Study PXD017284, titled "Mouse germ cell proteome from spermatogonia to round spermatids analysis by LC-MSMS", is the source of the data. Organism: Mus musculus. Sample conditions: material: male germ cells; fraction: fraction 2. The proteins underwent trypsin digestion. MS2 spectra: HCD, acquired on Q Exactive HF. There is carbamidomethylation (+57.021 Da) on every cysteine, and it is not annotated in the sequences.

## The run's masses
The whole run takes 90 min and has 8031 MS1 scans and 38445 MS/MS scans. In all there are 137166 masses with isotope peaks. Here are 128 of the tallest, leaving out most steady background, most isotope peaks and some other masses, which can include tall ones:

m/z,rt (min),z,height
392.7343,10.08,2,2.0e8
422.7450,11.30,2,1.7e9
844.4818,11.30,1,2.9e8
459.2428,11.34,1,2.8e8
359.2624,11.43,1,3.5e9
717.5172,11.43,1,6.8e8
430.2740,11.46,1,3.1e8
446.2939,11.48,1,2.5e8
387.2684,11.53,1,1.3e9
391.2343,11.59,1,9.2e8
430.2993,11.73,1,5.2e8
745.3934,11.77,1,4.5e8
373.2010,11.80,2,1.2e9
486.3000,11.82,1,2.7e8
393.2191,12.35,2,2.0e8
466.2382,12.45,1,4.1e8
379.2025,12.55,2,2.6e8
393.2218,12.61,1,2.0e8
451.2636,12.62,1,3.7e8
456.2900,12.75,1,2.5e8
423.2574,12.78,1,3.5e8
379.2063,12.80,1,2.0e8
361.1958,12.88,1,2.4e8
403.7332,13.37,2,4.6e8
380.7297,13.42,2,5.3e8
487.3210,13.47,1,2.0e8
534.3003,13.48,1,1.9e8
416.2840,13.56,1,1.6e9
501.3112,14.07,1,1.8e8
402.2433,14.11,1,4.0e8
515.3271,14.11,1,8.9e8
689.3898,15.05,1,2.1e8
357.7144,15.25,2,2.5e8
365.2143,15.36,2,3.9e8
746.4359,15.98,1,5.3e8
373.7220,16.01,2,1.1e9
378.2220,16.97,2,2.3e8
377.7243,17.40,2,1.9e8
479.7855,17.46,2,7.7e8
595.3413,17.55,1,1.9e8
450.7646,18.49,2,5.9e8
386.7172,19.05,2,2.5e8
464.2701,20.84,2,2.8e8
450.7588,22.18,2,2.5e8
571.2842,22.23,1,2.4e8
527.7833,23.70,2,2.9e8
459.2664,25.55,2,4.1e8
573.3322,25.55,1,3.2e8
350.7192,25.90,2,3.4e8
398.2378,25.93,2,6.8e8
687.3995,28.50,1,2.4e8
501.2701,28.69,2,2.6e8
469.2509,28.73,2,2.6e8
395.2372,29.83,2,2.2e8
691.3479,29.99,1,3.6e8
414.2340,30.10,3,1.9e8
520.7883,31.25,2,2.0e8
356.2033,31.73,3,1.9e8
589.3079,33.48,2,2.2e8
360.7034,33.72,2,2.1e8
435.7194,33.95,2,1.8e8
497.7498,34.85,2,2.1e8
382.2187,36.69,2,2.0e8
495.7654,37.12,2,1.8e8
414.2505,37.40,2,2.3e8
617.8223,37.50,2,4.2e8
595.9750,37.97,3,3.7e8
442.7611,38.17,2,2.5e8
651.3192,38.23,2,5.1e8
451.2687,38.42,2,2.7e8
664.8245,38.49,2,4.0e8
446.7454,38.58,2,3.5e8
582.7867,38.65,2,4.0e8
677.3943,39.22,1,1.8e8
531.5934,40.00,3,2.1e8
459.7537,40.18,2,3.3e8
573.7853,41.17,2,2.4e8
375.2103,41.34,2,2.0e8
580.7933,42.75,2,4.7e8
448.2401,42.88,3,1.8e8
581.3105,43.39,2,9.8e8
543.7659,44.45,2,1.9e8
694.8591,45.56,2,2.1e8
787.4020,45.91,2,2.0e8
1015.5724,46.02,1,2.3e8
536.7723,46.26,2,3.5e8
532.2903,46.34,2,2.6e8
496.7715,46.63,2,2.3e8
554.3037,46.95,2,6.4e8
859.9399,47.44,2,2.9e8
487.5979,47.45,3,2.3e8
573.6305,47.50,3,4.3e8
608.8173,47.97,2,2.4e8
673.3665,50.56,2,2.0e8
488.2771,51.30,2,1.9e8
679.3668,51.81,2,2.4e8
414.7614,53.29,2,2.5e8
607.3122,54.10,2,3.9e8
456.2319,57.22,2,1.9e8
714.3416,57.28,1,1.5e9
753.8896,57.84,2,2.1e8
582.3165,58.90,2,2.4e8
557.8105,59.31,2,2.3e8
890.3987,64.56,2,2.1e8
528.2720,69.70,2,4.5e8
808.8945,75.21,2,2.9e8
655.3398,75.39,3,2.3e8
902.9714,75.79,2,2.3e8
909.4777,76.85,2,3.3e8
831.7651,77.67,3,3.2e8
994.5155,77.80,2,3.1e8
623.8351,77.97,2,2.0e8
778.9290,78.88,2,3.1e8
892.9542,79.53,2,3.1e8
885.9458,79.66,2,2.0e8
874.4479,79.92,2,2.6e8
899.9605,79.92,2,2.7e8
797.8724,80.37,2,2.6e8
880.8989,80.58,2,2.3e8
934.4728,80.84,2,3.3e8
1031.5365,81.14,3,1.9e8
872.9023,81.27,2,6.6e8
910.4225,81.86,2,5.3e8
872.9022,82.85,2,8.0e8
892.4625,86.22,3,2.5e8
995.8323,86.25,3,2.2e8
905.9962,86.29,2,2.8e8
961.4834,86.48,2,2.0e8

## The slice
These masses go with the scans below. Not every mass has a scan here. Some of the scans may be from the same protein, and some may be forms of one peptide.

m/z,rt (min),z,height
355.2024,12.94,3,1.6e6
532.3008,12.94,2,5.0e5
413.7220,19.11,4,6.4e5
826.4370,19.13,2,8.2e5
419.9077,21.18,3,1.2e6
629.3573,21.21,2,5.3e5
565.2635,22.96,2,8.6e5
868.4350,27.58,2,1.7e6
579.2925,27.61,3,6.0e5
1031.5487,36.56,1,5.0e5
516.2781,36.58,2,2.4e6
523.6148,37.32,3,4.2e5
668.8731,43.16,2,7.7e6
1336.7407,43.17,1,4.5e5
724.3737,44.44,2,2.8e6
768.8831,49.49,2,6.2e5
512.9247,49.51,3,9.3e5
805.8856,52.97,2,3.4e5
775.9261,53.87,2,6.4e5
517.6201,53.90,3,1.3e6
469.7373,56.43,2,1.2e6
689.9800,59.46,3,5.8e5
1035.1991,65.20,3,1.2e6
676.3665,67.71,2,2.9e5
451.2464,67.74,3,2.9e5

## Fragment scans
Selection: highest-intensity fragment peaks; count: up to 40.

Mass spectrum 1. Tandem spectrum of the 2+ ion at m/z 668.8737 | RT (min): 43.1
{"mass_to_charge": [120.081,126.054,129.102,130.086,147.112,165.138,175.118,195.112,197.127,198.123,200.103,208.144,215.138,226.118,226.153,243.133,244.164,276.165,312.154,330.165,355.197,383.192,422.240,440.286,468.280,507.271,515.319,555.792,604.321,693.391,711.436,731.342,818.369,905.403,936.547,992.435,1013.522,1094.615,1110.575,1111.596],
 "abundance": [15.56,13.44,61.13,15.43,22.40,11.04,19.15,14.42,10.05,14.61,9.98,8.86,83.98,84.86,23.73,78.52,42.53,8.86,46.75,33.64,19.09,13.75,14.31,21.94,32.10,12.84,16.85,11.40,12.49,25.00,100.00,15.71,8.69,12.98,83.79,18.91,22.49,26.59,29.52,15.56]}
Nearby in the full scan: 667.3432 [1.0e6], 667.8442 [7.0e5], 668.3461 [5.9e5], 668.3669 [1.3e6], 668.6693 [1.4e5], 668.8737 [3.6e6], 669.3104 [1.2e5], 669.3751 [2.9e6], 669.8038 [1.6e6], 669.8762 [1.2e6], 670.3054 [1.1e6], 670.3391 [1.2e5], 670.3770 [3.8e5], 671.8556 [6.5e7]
Hits:
#1 LESAPQPVTGLPK, probability 99%
Source protein: Lysine-specific demethylase 3A (Kdm3a, Q6PCM1)
Peak identities:
- 129.102: y1-H2O
- 130.086: y1-NH3
- 147.112: y1
- 197.127: PV internal
- 198.123: PQ-CO internal
- 215.138: a2
- 226.118: PQ internal
- 226.153: y2-H2O
- 243.133: b2
- 244.164: y2
- 312.154: b3-H2O
- 330.165: b3
- 355.197: PVTG internal
- 383.192: b4-H2O
- 422.240: PQPV internal
- 468.280: PVTGL internal
- 515.319: y5
- 711.436: y7
- 936.547: y9
- 1094.615: y11

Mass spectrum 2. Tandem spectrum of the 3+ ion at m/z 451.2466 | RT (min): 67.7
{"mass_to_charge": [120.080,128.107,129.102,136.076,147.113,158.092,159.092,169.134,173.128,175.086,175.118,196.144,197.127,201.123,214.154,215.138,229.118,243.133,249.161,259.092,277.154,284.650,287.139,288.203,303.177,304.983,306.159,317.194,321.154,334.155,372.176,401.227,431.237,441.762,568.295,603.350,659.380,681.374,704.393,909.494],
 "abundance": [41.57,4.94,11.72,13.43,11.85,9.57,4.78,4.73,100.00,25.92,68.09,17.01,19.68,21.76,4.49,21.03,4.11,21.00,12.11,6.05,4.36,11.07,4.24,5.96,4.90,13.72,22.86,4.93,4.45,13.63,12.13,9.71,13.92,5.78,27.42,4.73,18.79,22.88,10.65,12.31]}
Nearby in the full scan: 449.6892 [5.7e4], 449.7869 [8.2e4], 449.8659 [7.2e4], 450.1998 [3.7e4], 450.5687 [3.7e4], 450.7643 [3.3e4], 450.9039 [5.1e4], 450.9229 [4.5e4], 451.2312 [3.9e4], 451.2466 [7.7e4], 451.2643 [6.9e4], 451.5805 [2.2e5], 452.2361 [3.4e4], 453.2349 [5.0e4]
Hits:
#1 SLLEEVLHQQR, probability 99%
Source protein: Serine/threonine-protein kinase SIK1 (Sik1, Q60670)
Peak identities:
- 158.092: y1-NH3
- 173.128: a2
- 175.118: y1
- 201.123: b2
- 215.138: LE-CO internal
- 229.118: EV internal
- 243.133: LE internal
- 259.092: EE internal
- 284.650: y4^2
- 303.177: y2
- 372.176: LEE internal
- 431.237: y3
- 568.295: y4
- 681.374: y5
- 909.494: y7

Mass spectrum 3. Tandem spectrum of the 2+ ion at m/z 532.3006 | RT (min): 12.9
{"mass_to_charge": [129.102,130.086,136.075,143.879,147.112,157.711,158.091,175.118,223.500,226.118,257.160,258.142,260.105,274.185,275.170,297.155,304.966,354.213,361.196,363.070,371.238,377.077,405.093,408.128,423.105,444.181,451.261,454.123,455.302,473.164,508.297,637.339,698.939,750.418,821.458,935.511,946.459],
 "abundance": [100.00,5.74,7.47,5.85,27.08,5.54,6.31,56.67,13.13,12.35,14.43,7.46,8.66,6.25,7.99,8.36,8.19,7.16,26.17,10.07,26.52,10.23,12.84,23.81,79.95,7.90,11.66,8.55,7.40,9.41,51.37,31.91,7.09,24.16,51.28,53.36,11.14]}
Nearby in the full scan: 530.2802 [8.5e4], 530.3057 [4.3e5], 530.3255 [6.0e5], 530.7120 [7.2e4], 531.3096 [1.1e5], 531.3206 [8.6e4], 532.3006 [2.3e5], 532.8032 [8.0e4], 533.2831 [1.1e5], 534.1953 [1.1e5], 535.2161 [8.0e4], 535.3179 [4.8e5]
Hits:
#1 KNAIEHPVR, probability 99%
Source protein: Transmembrane 9 superfamily member 2 (Tm9sf2, P58021)
Peak identities:
- 158.091: y1-NH3
- 175.118: y1
- 226.118: b2-NH3
- 257.160: y2-NH3
- 274.185: y2
- 297.155: b3-NH3
- 354.213: y3-NH3
- 371.238: y3
- 508.297: y4
- 637.339: y5
- 750.418: y6
- 821.458: y7
- 935.511: y8

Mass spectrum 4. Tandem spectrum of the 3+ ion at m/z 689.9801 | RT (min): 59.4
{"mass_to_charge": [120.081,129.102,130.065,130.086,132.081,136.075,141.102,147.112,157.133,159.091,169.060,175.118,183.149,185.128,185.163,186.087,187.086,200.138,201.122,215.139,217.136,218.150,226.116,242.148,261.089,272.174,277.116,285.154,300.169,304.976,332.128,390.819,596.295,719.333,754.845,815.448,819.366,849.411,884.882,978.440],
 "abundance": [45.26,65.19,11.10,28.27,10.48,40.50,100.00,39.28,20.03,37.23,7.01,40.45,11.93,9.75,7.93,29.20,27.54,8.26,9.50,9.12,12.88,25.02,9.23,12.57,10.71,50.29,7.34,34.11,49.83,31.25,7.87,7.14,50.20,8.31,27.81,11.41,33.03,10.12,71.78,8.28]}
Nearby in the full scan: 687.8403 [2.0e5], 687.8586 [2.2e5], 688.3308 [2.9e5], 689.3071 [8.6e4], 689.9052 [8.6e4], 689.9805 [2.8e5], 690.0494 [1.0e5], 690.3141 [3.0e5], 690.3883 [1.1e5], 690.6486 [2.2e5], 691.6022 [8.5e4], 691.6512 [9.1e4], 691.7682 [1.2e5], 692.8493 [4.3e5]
Hits:
#1 LWMEAMDGREPVYNSNR, probability 90%
Source protein: Rho GTPase-activating protein 26 (Arhgap26, Q6ZQ82)
Peak identities:
- 136.075: immonium Y
- 159.091: immonium W
- 175.118: y1
- 261.089: ME internal
- 272.174: a2
- 300.169: b2
- 332.128: MEA internal
- 596.295: y10^2
- 719.333: y12^2
- 754.845: y13^2
- 819.366: y14^2
- 849.411: y7
- 884.882: y15^2

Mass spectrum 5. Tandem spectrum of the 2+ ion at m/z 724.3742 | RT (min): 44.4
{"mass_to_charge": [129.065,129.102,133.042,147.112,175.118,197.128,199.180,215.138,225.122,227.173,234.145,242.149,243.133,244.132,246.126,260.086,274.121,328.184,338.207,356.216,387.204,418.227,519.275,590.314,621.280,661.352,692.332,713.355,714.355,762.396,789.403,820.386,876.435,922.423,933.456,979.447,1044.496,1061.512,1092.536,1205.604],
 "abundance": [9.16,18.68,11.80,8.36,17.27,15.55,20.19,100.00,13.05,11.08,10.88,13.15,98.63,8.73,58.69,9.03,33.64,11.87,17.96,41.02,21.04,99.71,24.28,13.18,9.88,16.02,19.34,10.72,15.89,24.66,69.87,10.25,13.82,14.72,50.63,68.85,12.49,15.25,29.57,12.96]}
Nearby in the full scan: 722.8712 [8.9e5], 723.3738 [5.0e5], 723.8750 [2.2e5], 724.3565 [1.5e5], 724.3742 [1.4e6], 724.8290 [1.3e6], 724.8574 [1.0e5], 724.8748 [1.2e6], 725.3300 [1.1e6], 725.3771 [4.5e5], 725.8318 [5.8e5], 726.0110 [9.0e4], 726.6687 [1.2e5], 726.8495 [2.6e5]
Hits:
#1 EILLGCTAATPSSK, probability 99%
Source protein: Lysine-specific demethylase 3A (Kdm3a, Q6PCM1)
Peak identities:
- 129.102: y1-H2O
- 133.042: immonium C(cam)
- 147.112: y1
- 199.180: IL-CO internal
- 215.138: a2
- 225.122: b2-H2O
- 227.173: IL internal
- 234.145: y2
- 243.133: b2
- 338.207: b3-H2O
- 356.216: b3
- 418.227: y4
- 519.275: y5
- 590.314: y6
- 661.352: y7
- 762.396: y8
- 922.423: y9
- 979.447: y10
- 1092.536: y11
- 1205.604: y12
Probably mixed in: AGSGDQGSPPCFLR [z=2] - b2 129.065, y1 175.118, y6 789.403, y7 876.435, y8 933.456, y9 1061.512

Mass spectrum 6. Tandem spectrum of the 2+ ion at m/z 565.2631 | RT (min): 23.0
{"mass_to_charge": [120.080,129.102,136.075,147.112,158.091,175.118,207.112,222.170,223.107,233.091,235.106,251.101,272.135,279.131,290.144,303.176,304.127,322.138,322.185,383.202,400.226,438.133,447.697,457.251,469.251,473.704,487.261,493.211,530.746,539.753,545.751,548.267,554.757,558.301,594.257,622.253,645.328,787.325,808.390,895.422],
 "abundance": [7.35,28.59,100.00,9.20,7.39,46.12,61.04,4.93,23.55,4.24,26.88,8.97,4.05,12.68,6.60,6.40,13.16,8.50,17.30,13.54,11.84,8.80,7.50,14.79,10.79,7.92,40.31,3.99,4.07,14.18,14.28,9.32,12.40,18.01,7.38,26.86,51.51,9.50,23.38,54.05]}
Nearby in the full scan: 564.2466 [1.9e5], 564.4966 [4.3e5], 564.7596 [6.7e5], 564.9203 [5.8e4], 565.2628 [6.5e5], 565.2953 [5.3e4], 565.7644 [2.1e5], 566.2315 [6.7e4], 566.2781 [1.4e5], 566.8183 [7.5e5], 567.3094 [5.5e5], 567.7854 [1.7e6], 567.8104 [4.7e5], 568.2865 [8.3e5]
Hits:
#1 AYSYSASPQR, probability 99%
Source protein: Transmembrane protein 39B (Tmem39b, Q810L4)
Peak identities:
- 136.075: immonium Y
- 158.091: y1-NH3
- 175.118: y1
- 207.112: a2
- 223.107: YS-CO internal
- 233.091: YS-H2O internal
- 235.106: b2
- 251.101: YS internal
- 303.176: y2
- 304.127: b3-H2O
- 322.138: b3
- 383.202: y3-NH3
- 400.226: y3
- 469.251: y4-H2O
- 487.261: y4
- 558.301: y5
- 645.328: y6
- 808.390: y7
- 895.422: y8

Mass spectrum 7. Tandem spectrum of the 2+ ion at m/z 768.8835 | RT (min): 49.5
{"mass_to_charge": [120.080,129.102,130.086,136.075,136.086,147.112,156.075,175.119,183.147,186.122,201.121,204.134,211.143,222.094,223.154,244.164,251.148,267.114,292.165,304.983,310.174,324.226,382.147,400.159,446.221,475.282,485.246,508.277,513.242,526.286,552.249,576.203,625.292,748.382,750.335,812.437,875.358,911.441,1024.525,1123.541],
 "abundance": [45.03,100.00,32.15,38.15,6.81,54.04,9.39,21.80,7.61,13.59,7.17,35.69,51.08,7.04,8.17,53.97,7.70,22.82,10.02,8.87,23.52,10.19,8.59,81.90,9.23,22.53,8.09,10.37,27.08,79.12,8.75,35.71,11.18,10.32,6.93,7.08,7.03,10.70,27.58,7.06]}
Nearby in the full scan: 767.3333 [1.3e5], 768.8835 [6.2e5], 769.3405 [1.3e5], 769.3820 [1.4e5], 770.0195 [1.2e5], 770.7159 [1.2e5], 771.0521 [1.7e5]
Hits:
#1 FDHILYTGN(deam)TAVGK, probability 95%
Source protein: Aldehyde dehydrogenase family 3 member A2 (Aldh3a2, P47740)
Peak identities:
- 120.080: immonium F
- 129.102: y1-H2O
- 130.086: y1-NH3
- 136.075: immonium Y
- 147.112: y1
- 186.122: y2-H2O
- 204.134: y2
- 223.154: HI-CO internal
- 251.148: HI internal
- 382.147: b3-H2O
- 400.159: b3
- 475.282: y5
- 485.246: a4
- 513.242: b4
- 748.382: y8
- 911.441: y9
- 1024.525: y10

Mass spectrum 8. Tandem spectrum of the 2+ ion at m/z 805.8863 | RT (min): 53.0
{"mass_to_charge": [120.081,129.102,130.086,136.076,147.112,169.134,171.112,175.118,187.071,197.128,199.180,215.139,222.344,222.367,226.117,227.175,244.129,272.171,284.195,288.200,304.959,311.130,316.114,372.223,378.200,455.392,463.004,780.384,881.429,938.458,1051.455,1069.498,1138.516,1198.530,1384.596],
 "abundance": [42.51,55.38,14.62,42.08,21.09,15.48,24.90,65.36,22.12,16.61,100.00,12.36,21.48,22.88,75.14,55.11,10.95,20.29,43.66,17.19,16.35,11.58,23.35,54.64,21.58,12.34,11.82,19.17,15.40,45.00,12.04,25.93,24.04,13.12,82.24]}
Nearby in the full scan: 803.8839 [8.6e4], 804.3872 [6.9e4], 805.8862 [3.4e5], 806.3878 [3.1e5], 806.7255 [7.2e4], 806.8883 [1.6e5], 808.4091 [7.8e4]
Hits:
#1 ILGEEMGTFSSSPQK, probability 99%
Source protein: Serine/threonine-protein kinase TAO2 (Taok2, Q6ZQ29)
Peak identities:
- 120.081: immonium F
- 129.102: y1-H2O
- 130.086: y1-NH3
- 147.112: y1
- 171.112: LG internal
- 187.071: GE internal
- 199.180: a2
- 226.117: PQ internal
- 227.175: b2
- 284.195: b3
- 316.114: GEE internal
- 372.223: y3
- 780.384: y7
- 881.429: y8
- 938.458: y9
- 1069.498: y10
- 1198.530: y11
- 1384.596: y13

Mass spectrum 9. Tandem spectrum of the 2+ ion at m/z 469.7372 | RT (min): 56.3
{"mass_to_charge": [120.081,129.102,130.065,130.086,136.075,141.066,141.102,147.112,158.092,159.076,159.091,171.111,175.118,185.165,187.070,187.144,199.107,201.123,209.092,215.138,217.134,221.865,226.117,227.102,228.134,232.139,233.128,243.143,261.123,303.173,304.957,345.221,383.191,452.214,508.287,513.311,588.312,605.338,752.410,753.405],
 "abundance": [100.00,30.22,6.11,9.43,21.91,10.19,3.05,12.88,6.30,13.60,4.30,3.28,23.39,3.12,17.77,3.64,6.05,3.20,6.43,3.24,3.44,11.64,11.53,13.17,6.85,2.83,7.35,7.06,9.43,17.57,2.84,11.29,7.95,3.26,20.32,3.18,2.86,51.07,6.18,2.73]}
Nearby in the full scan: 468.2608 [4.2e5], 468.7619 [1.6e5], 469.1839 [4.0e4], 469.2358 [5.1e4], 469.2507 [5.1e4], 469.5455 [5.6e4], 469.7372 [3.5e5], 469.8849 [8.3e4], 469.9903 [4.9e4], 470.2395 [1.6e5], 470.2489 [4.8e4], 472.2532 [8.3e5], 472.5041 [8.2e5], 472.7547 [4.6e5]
Hits:
#1 GEFPYLGR, probability 99%
Source protein: Membrane-associated guanylate kinase, WW and PDZ domain-containing protein 3 (Magi3, Q9EQJ9)
Peak identities:
- 120.081: immonium F
- 136.075: immonium Y
- 158.092: y1-NH3
- 159.076: a2
- 171.111: LG internal
- 175.118: y1
- 187.070: b2
- 232.139: y2
- 233.128: PY-CO internal
- 261.123: PY internal
- 303.173: y5^2
- 345.221: y3
- 508.287: y4
- 588.312: y5-NH3
- 605.338: y5
- 752.410: y6

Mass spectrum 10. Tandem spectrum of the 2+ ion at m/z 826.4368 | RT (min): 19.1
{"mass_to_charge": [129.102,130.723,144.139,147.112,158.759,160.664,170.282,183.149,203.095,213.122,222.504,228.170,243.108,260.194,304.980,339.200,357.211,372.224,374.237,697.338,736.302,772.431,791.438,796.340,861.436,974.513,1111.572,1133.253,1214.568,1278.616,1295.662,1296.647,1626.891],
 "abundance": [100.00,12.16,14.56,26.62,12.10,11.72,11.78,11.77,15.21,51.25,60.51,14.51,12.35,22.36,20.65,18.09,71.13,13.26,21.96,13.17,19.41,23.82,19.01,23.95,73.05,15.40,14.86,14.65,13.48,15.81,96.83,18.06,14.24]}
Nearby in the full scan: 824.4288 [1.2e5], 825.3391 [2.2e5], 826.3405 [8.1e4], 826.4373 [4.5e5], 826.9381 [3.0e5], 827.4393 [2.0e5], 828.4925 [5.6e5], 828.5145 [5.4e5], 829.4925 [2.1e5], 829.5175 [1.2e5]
Hits:
#1 KVEPSHLGSQSQNLK, probability 99%
Source protein: Lysine-specific demethylase 3A (Kdm3a, Q6PCM1)
Peak identities:
- 129.102: y1-H2O
- 147.112: y1
- 228.170: b2
- 243.108: QN internal
- 260.194: y2
- 339.200: b3-H2O
- 357.211: b3
- 374.237: y3
- 791.438: b7
- 861.436: y8
- 974.513: y9
- 1111.572: y10
- 1278.616: b12
- 1295.662: y12

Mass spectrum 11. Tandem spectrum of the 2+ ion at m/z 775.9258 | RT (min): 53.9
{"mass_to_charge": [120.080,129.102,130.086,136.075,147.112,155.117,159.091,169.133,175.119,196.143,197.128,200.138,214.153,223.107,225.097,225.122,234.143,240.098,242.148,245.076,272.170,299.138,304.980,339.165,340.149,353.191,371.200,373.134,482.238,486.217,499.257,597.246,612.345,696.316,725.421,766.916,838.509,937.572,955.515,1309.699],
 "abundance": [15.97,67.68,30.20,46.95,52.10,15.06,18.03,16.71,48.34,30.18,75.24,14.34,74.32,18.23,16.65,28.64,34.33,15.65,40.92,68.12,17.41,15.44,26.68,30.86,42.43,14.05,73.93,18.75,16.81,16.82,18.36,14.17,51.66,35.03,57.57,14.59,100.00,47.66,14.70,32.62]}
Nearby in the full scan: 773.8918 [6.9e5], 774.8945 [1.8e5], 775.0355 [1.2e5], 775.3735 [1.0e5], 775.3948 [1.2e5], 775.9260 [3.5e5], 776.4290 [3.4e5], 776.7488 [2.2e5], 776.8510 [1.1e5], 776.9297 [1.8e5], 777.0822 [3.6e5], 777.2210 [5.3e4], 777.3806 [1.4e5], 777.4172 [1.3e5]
Hits:
#1 QLDEQVLLLQHSK, probability 99%
Source protein: PALM2-AKAP2 fusion protein (Pakap, O54931)
Peak identities:
- 129.102: y1-H2O
- 130.086: y1-NH3
- 147.112: y1
- 214.153: a2
- 225.097: HS internal
- 225.122: b2-NH3
- 234.143: y2
- 242.148: b2
- 245.076: DE internal
- 339.165: b3-H2O
- 340.149: b3-NH3
- 353.191: y3-H2O
- 371.200: y3
- 373.134: DEQ internal
- 482.238: y4-NH3
- 486.217: b4
- 499.257: y4
- 597.246: b5-NH3
- 612.345: y5
- 696.316: b6-NH3
- 725.421: y6
- 766.916: prec-H2O^2
- 838.509: y7
- 937.572: y8
- 1309.699: y11

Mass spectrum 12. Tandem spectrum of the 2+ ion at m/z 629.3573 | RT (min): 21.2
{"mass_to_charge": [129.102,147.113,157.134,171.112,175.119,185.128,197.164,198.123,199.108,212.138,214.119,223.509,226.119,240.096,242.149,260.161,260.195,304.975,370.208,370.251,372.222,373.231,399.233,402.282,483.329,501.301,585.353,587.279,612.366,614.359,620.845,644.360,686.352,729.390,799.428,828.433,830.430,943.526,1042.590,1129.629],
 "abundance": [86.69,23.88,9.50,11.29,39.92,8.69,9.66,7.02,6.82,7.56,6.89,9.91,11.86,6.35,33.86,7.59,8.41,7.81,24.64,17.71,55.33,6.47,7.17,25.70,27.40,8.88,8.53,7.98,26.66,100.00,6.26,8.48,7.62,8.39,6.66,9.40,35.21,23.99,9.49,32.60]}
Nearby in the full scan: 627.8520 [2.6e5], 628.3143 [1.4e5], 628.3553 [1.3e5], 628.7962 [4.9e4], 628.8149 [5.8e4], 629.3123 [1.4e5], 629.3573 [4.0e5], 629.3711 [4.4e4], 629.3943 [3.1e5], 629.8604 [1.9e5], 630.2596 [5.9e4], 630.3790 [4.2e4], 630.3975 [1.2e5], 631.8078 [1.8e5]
Hits:
#1 KSVLTDPDKVR, probability 99%
Source protein: Lysine-specific demethylase 3A (Kdm3a, Q6PCM1)
Peak identities:
- 175.119: y1
- 198.123: b2-H2O
- 199.108: b2-NH3
- 402.282: y3
- 614.359: y5
- 620.845: prec-NH3^2
- 644.360: b6
- 729.390: y6
- 830.430: y7
- 943.526: y8
- 1042.590: y9
- 1129.629: y10

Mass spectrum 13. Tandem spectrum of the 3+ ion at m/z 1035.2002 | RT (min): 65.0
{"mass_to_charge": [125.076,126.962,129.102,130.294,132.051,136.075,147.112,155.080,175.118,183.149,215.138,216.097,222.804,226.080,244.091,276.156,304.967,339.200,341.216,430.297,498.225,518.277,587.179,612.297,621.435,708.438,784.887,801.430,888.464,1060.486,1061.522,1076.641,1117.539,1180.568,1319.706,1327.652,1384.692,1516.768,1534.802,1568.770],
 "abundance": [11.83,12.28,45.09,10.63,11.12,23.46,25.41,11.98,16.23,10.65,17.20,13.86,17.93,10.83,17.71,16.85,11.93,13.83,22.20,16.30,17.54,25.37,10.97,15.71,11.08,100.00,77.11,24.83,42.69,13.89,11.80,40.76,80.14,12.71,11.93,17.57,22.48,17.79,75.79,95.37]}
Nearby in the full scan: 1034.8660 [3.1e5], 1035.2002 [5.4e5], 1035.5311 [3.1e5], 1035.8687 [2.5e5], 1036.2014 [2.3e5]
Hits:
#1 KPLQAGLPTGLNESQPSGPLGGDSPSVELEK at M+1, probability 90%
Source protein: Polyhomeotic-like protein 1 (Phc1, Q64028)
Peak identities:
- 129.102: y1-H2O
- 147.112: y1
- 155.080: GP internal
- 216.097: SQ internal
- 226.080: NE-H2O internal
- 244.091: NE internal
- 276.156: y2
- 339.200: PLQ internal
- 518.277: y4
- 612.297: PTGLNE internal
- 708.438: b7
- 784.887: y16^2
- 801.430: y7
- 888.464: y8
- 1061.522: y21-H2O^2
- 1076.641: b11
- 1117.539: y11
- 1319.706: b13
- 1327.652: y13
- 1384.692: y14
- 1534.802: b15
- 1568.770: y16

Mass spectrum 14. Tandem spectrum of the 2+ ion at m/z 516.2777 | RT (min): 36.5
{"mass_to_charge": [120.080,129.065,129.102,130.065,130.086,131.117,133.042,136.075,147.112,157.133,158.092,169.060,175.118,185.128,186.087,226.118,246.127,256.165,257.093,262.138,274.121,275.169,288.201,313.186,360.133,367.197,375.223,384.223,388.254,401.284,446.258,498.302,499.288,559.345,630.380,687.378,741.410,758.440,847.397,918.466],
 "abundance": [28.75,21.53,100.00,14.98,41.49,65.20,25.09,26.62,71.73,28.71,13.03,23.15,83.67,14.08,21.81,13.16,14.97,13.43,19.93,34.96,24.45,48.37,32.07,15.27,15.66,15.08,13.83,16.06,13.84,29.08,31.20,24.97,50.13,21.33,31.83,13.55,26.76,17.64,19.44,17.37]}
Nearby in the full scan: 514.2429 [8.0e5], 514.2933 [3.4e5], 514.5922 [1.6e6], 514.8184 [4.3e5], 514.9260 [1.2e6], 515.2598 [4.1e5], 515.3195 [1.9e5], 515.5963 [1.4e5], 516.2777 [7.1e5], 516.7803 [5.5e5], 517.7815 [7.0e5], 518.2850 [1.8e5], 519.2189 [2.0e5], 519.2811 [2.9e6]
Hits:
#1 LCQALAIDK, probability 99%
Source protein: DNA-3-methyladenine glycosylase (Mpg, Q04841)
Peak identities:
- 129.102: y1-H2O
- 130.086: y1-NH3
- 133.042: immonium C(cam)
- 147.112: y1
- 246.127: a2
- 256.165: ALA internal
- 262.138: y2
- 274.121: b2
- 313.186: QAL internal
- 360.133: CQA internal
- 375.223: y3
- 384.223: QALA internal
- 446.258: y4
- 559.345: y5
- 630.380: y6
- 741.410: y7-NH3
- 758.440: y7
- 918.466: y8

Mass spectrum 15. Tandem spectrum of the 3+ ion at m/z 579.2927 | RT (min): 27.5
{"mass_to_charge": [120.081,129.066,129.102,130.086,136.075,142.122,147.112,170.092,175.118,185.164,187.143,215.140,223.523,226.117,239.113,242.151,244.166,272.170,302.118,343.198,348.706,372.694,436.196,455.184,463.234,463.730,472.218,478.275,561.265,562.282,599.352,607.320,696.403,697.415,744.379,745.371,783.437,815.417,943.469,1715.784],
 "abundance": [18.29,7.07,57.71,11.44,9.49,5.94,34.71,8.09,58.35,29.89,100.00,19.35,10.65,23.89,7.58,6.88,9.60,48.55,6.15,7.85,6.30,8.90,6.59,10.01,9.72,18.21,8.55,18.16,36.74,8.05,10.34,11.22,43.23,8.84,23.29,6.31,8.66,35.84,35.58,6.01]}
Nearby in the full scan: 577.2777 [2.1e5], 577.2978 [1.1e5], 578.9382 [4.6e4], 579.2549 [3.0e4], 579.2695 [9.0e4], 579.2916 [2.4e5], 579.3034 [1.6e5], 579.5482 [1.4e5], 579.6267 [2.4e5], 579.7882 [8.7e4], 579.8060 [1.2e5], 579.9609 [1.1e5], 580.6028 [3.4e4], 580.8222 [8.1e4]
Hits:
#1 QQNTPQAANSPPNIGAK, probability 90%
Source protein: Lysine-specific demethylase 3A (Kdm3a, Q6PCM1)
Peak identities:
- 129.102: y1-H2O
- 130.086: y1-NH3
- 147.112: y1
- 239.113: b2-H2O
- 348.706: y7^2
- 455.184: b4-NH3
- 472.218: b4
- 599.352: y6
- 696.403: y7
- 783.437: y8
Probably mixed in: TIQAHEGFVR [z=2] - y1 175.118, b2 215.140, b3 343.198, y4 478.275, y5 607.320, y6 744.379, y7 815.417, y8 943.469

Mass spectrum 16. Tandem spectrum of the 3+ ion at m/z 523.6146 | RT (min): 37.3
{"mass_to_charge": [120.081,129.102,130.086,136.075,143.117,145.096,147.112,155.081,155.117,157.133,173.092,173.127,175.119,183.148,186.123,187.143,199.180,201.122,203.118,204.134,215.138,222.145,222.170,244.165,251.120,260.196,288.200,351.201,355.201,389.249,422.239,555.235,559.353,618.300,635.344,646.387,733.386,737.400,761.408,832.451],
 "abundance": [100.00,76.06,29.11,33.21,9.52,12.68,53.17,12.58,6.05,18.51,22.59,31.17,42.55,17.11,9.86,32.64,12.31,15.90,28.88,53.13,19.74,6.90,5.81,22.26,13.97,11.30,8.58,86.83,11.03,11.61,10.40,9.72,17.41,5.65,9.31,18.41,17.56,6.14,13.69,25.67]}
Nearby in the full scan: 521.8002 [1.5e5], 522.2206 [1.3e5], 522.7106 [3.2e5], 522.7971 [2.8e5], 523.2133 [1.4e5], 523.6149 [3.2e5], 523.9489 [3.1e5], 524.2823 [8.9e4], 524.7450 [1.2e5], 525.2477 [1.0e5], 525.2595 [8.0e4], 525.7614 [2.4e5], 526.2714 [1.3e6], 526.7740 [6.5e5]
Hits:
#1 KHLSDGVADSGLTLR, probability 99%
Source protein: Mitochondrial Rho GTPase 1 (Rhot1, Q8BG51)
Peak identities:
- 175.119: y1
- 186.123: y3-H2O^2
- 288.200: y2
- 389.249: y3
- 559.353: y5
- 646.387: y6
- 737.400: b7
- 761.408: y7
- 832.451: y8

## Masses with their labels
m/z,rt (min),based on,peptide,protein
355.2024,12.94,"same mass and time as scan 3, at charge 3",KNAIEHPVR,Tm9sf2
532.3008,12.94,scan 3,KNAIEHPVR,Tm9sf2
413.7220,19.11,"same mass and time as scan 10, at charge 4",KVEPSHLGSQSQNLK,Kdm3a
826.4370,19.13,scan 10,KVEPSHLGSQSQNLK,Kdm3a
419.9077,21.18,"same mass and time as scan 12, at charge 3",KSVLTDPDKVR,Kdm3a
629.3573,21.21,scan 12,KSVLTDPDKVR,Kdm3a
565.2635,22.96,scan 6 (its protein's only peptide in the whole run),AYSYSASPQR,Tmem39b (rests on one peptide)
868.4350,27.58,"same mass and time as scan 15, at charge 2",QQNTPQAANSPPNIGAK,Kdm3a
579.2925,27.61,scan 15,QQNTPQAANSPPNIGAK,Kdm3a
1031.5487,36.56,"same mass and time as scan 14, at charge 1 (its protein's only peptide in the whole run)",LCQALAIDK,Mpg (rests on one peptide)
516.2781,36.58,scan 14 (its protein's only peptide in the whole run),LCQALAIDK,Mpg (rests on one peptide)
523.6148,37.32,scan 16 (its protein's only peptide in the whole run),KHLSDGVADSGLTLR,Rhot1 (rests on one peptide)
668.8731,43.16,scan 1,LESAPQPVTGLPK,Kdm3a
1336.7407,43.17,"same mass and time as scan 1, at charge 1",LESAPQPVTGLPK,Kdm3a
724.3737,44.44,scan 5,EILLGCTAATPSSK,Kdm3a
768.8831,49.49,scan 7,FDHILYTGN(deam)TAVGK,Aldh3a2
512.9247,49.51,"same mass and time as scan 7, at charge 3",FDHILYTGN(deam)TAVGK,Aldh3a2
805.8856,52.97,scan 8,ILGEEMGTFSSSPQK,Taok2
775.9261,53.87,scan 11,QLDEQVLLLQHSK,Pakap
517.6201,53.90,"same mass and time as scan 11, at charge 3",QLDEQVLLLQHSK,Pakap
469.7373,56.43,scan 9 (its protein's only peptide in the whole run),GEFPYLGR,Magi3 (rests on one peptide)
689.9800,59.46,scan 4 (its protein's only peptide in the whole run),LWMEAMDGREPVYNSNR,Arhgap26 (rests on one peptide)
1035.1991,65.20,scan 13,KPLQAGLPTGLNESQPSGPLGGDSPSVELEK at M+1,Phc1
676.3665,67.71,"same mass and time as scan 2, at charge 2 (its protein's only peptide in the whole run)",SLLEEVLHQQR,Sik1 (rests on one peptide)
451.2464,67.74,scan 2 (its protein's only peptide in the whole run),SLLEEVLHQQR,Sik1 (rests on one peptide)

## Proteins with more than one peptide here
- Scans 1, 5, 10, 12 and 15: 5 peptides of Lysine-specific demethylase 3A (Kdm3a, Q6PCM1). These scans cover residues 299-312, 316-332, 404-416, 471-485 and 511-521 of its 1323 residues.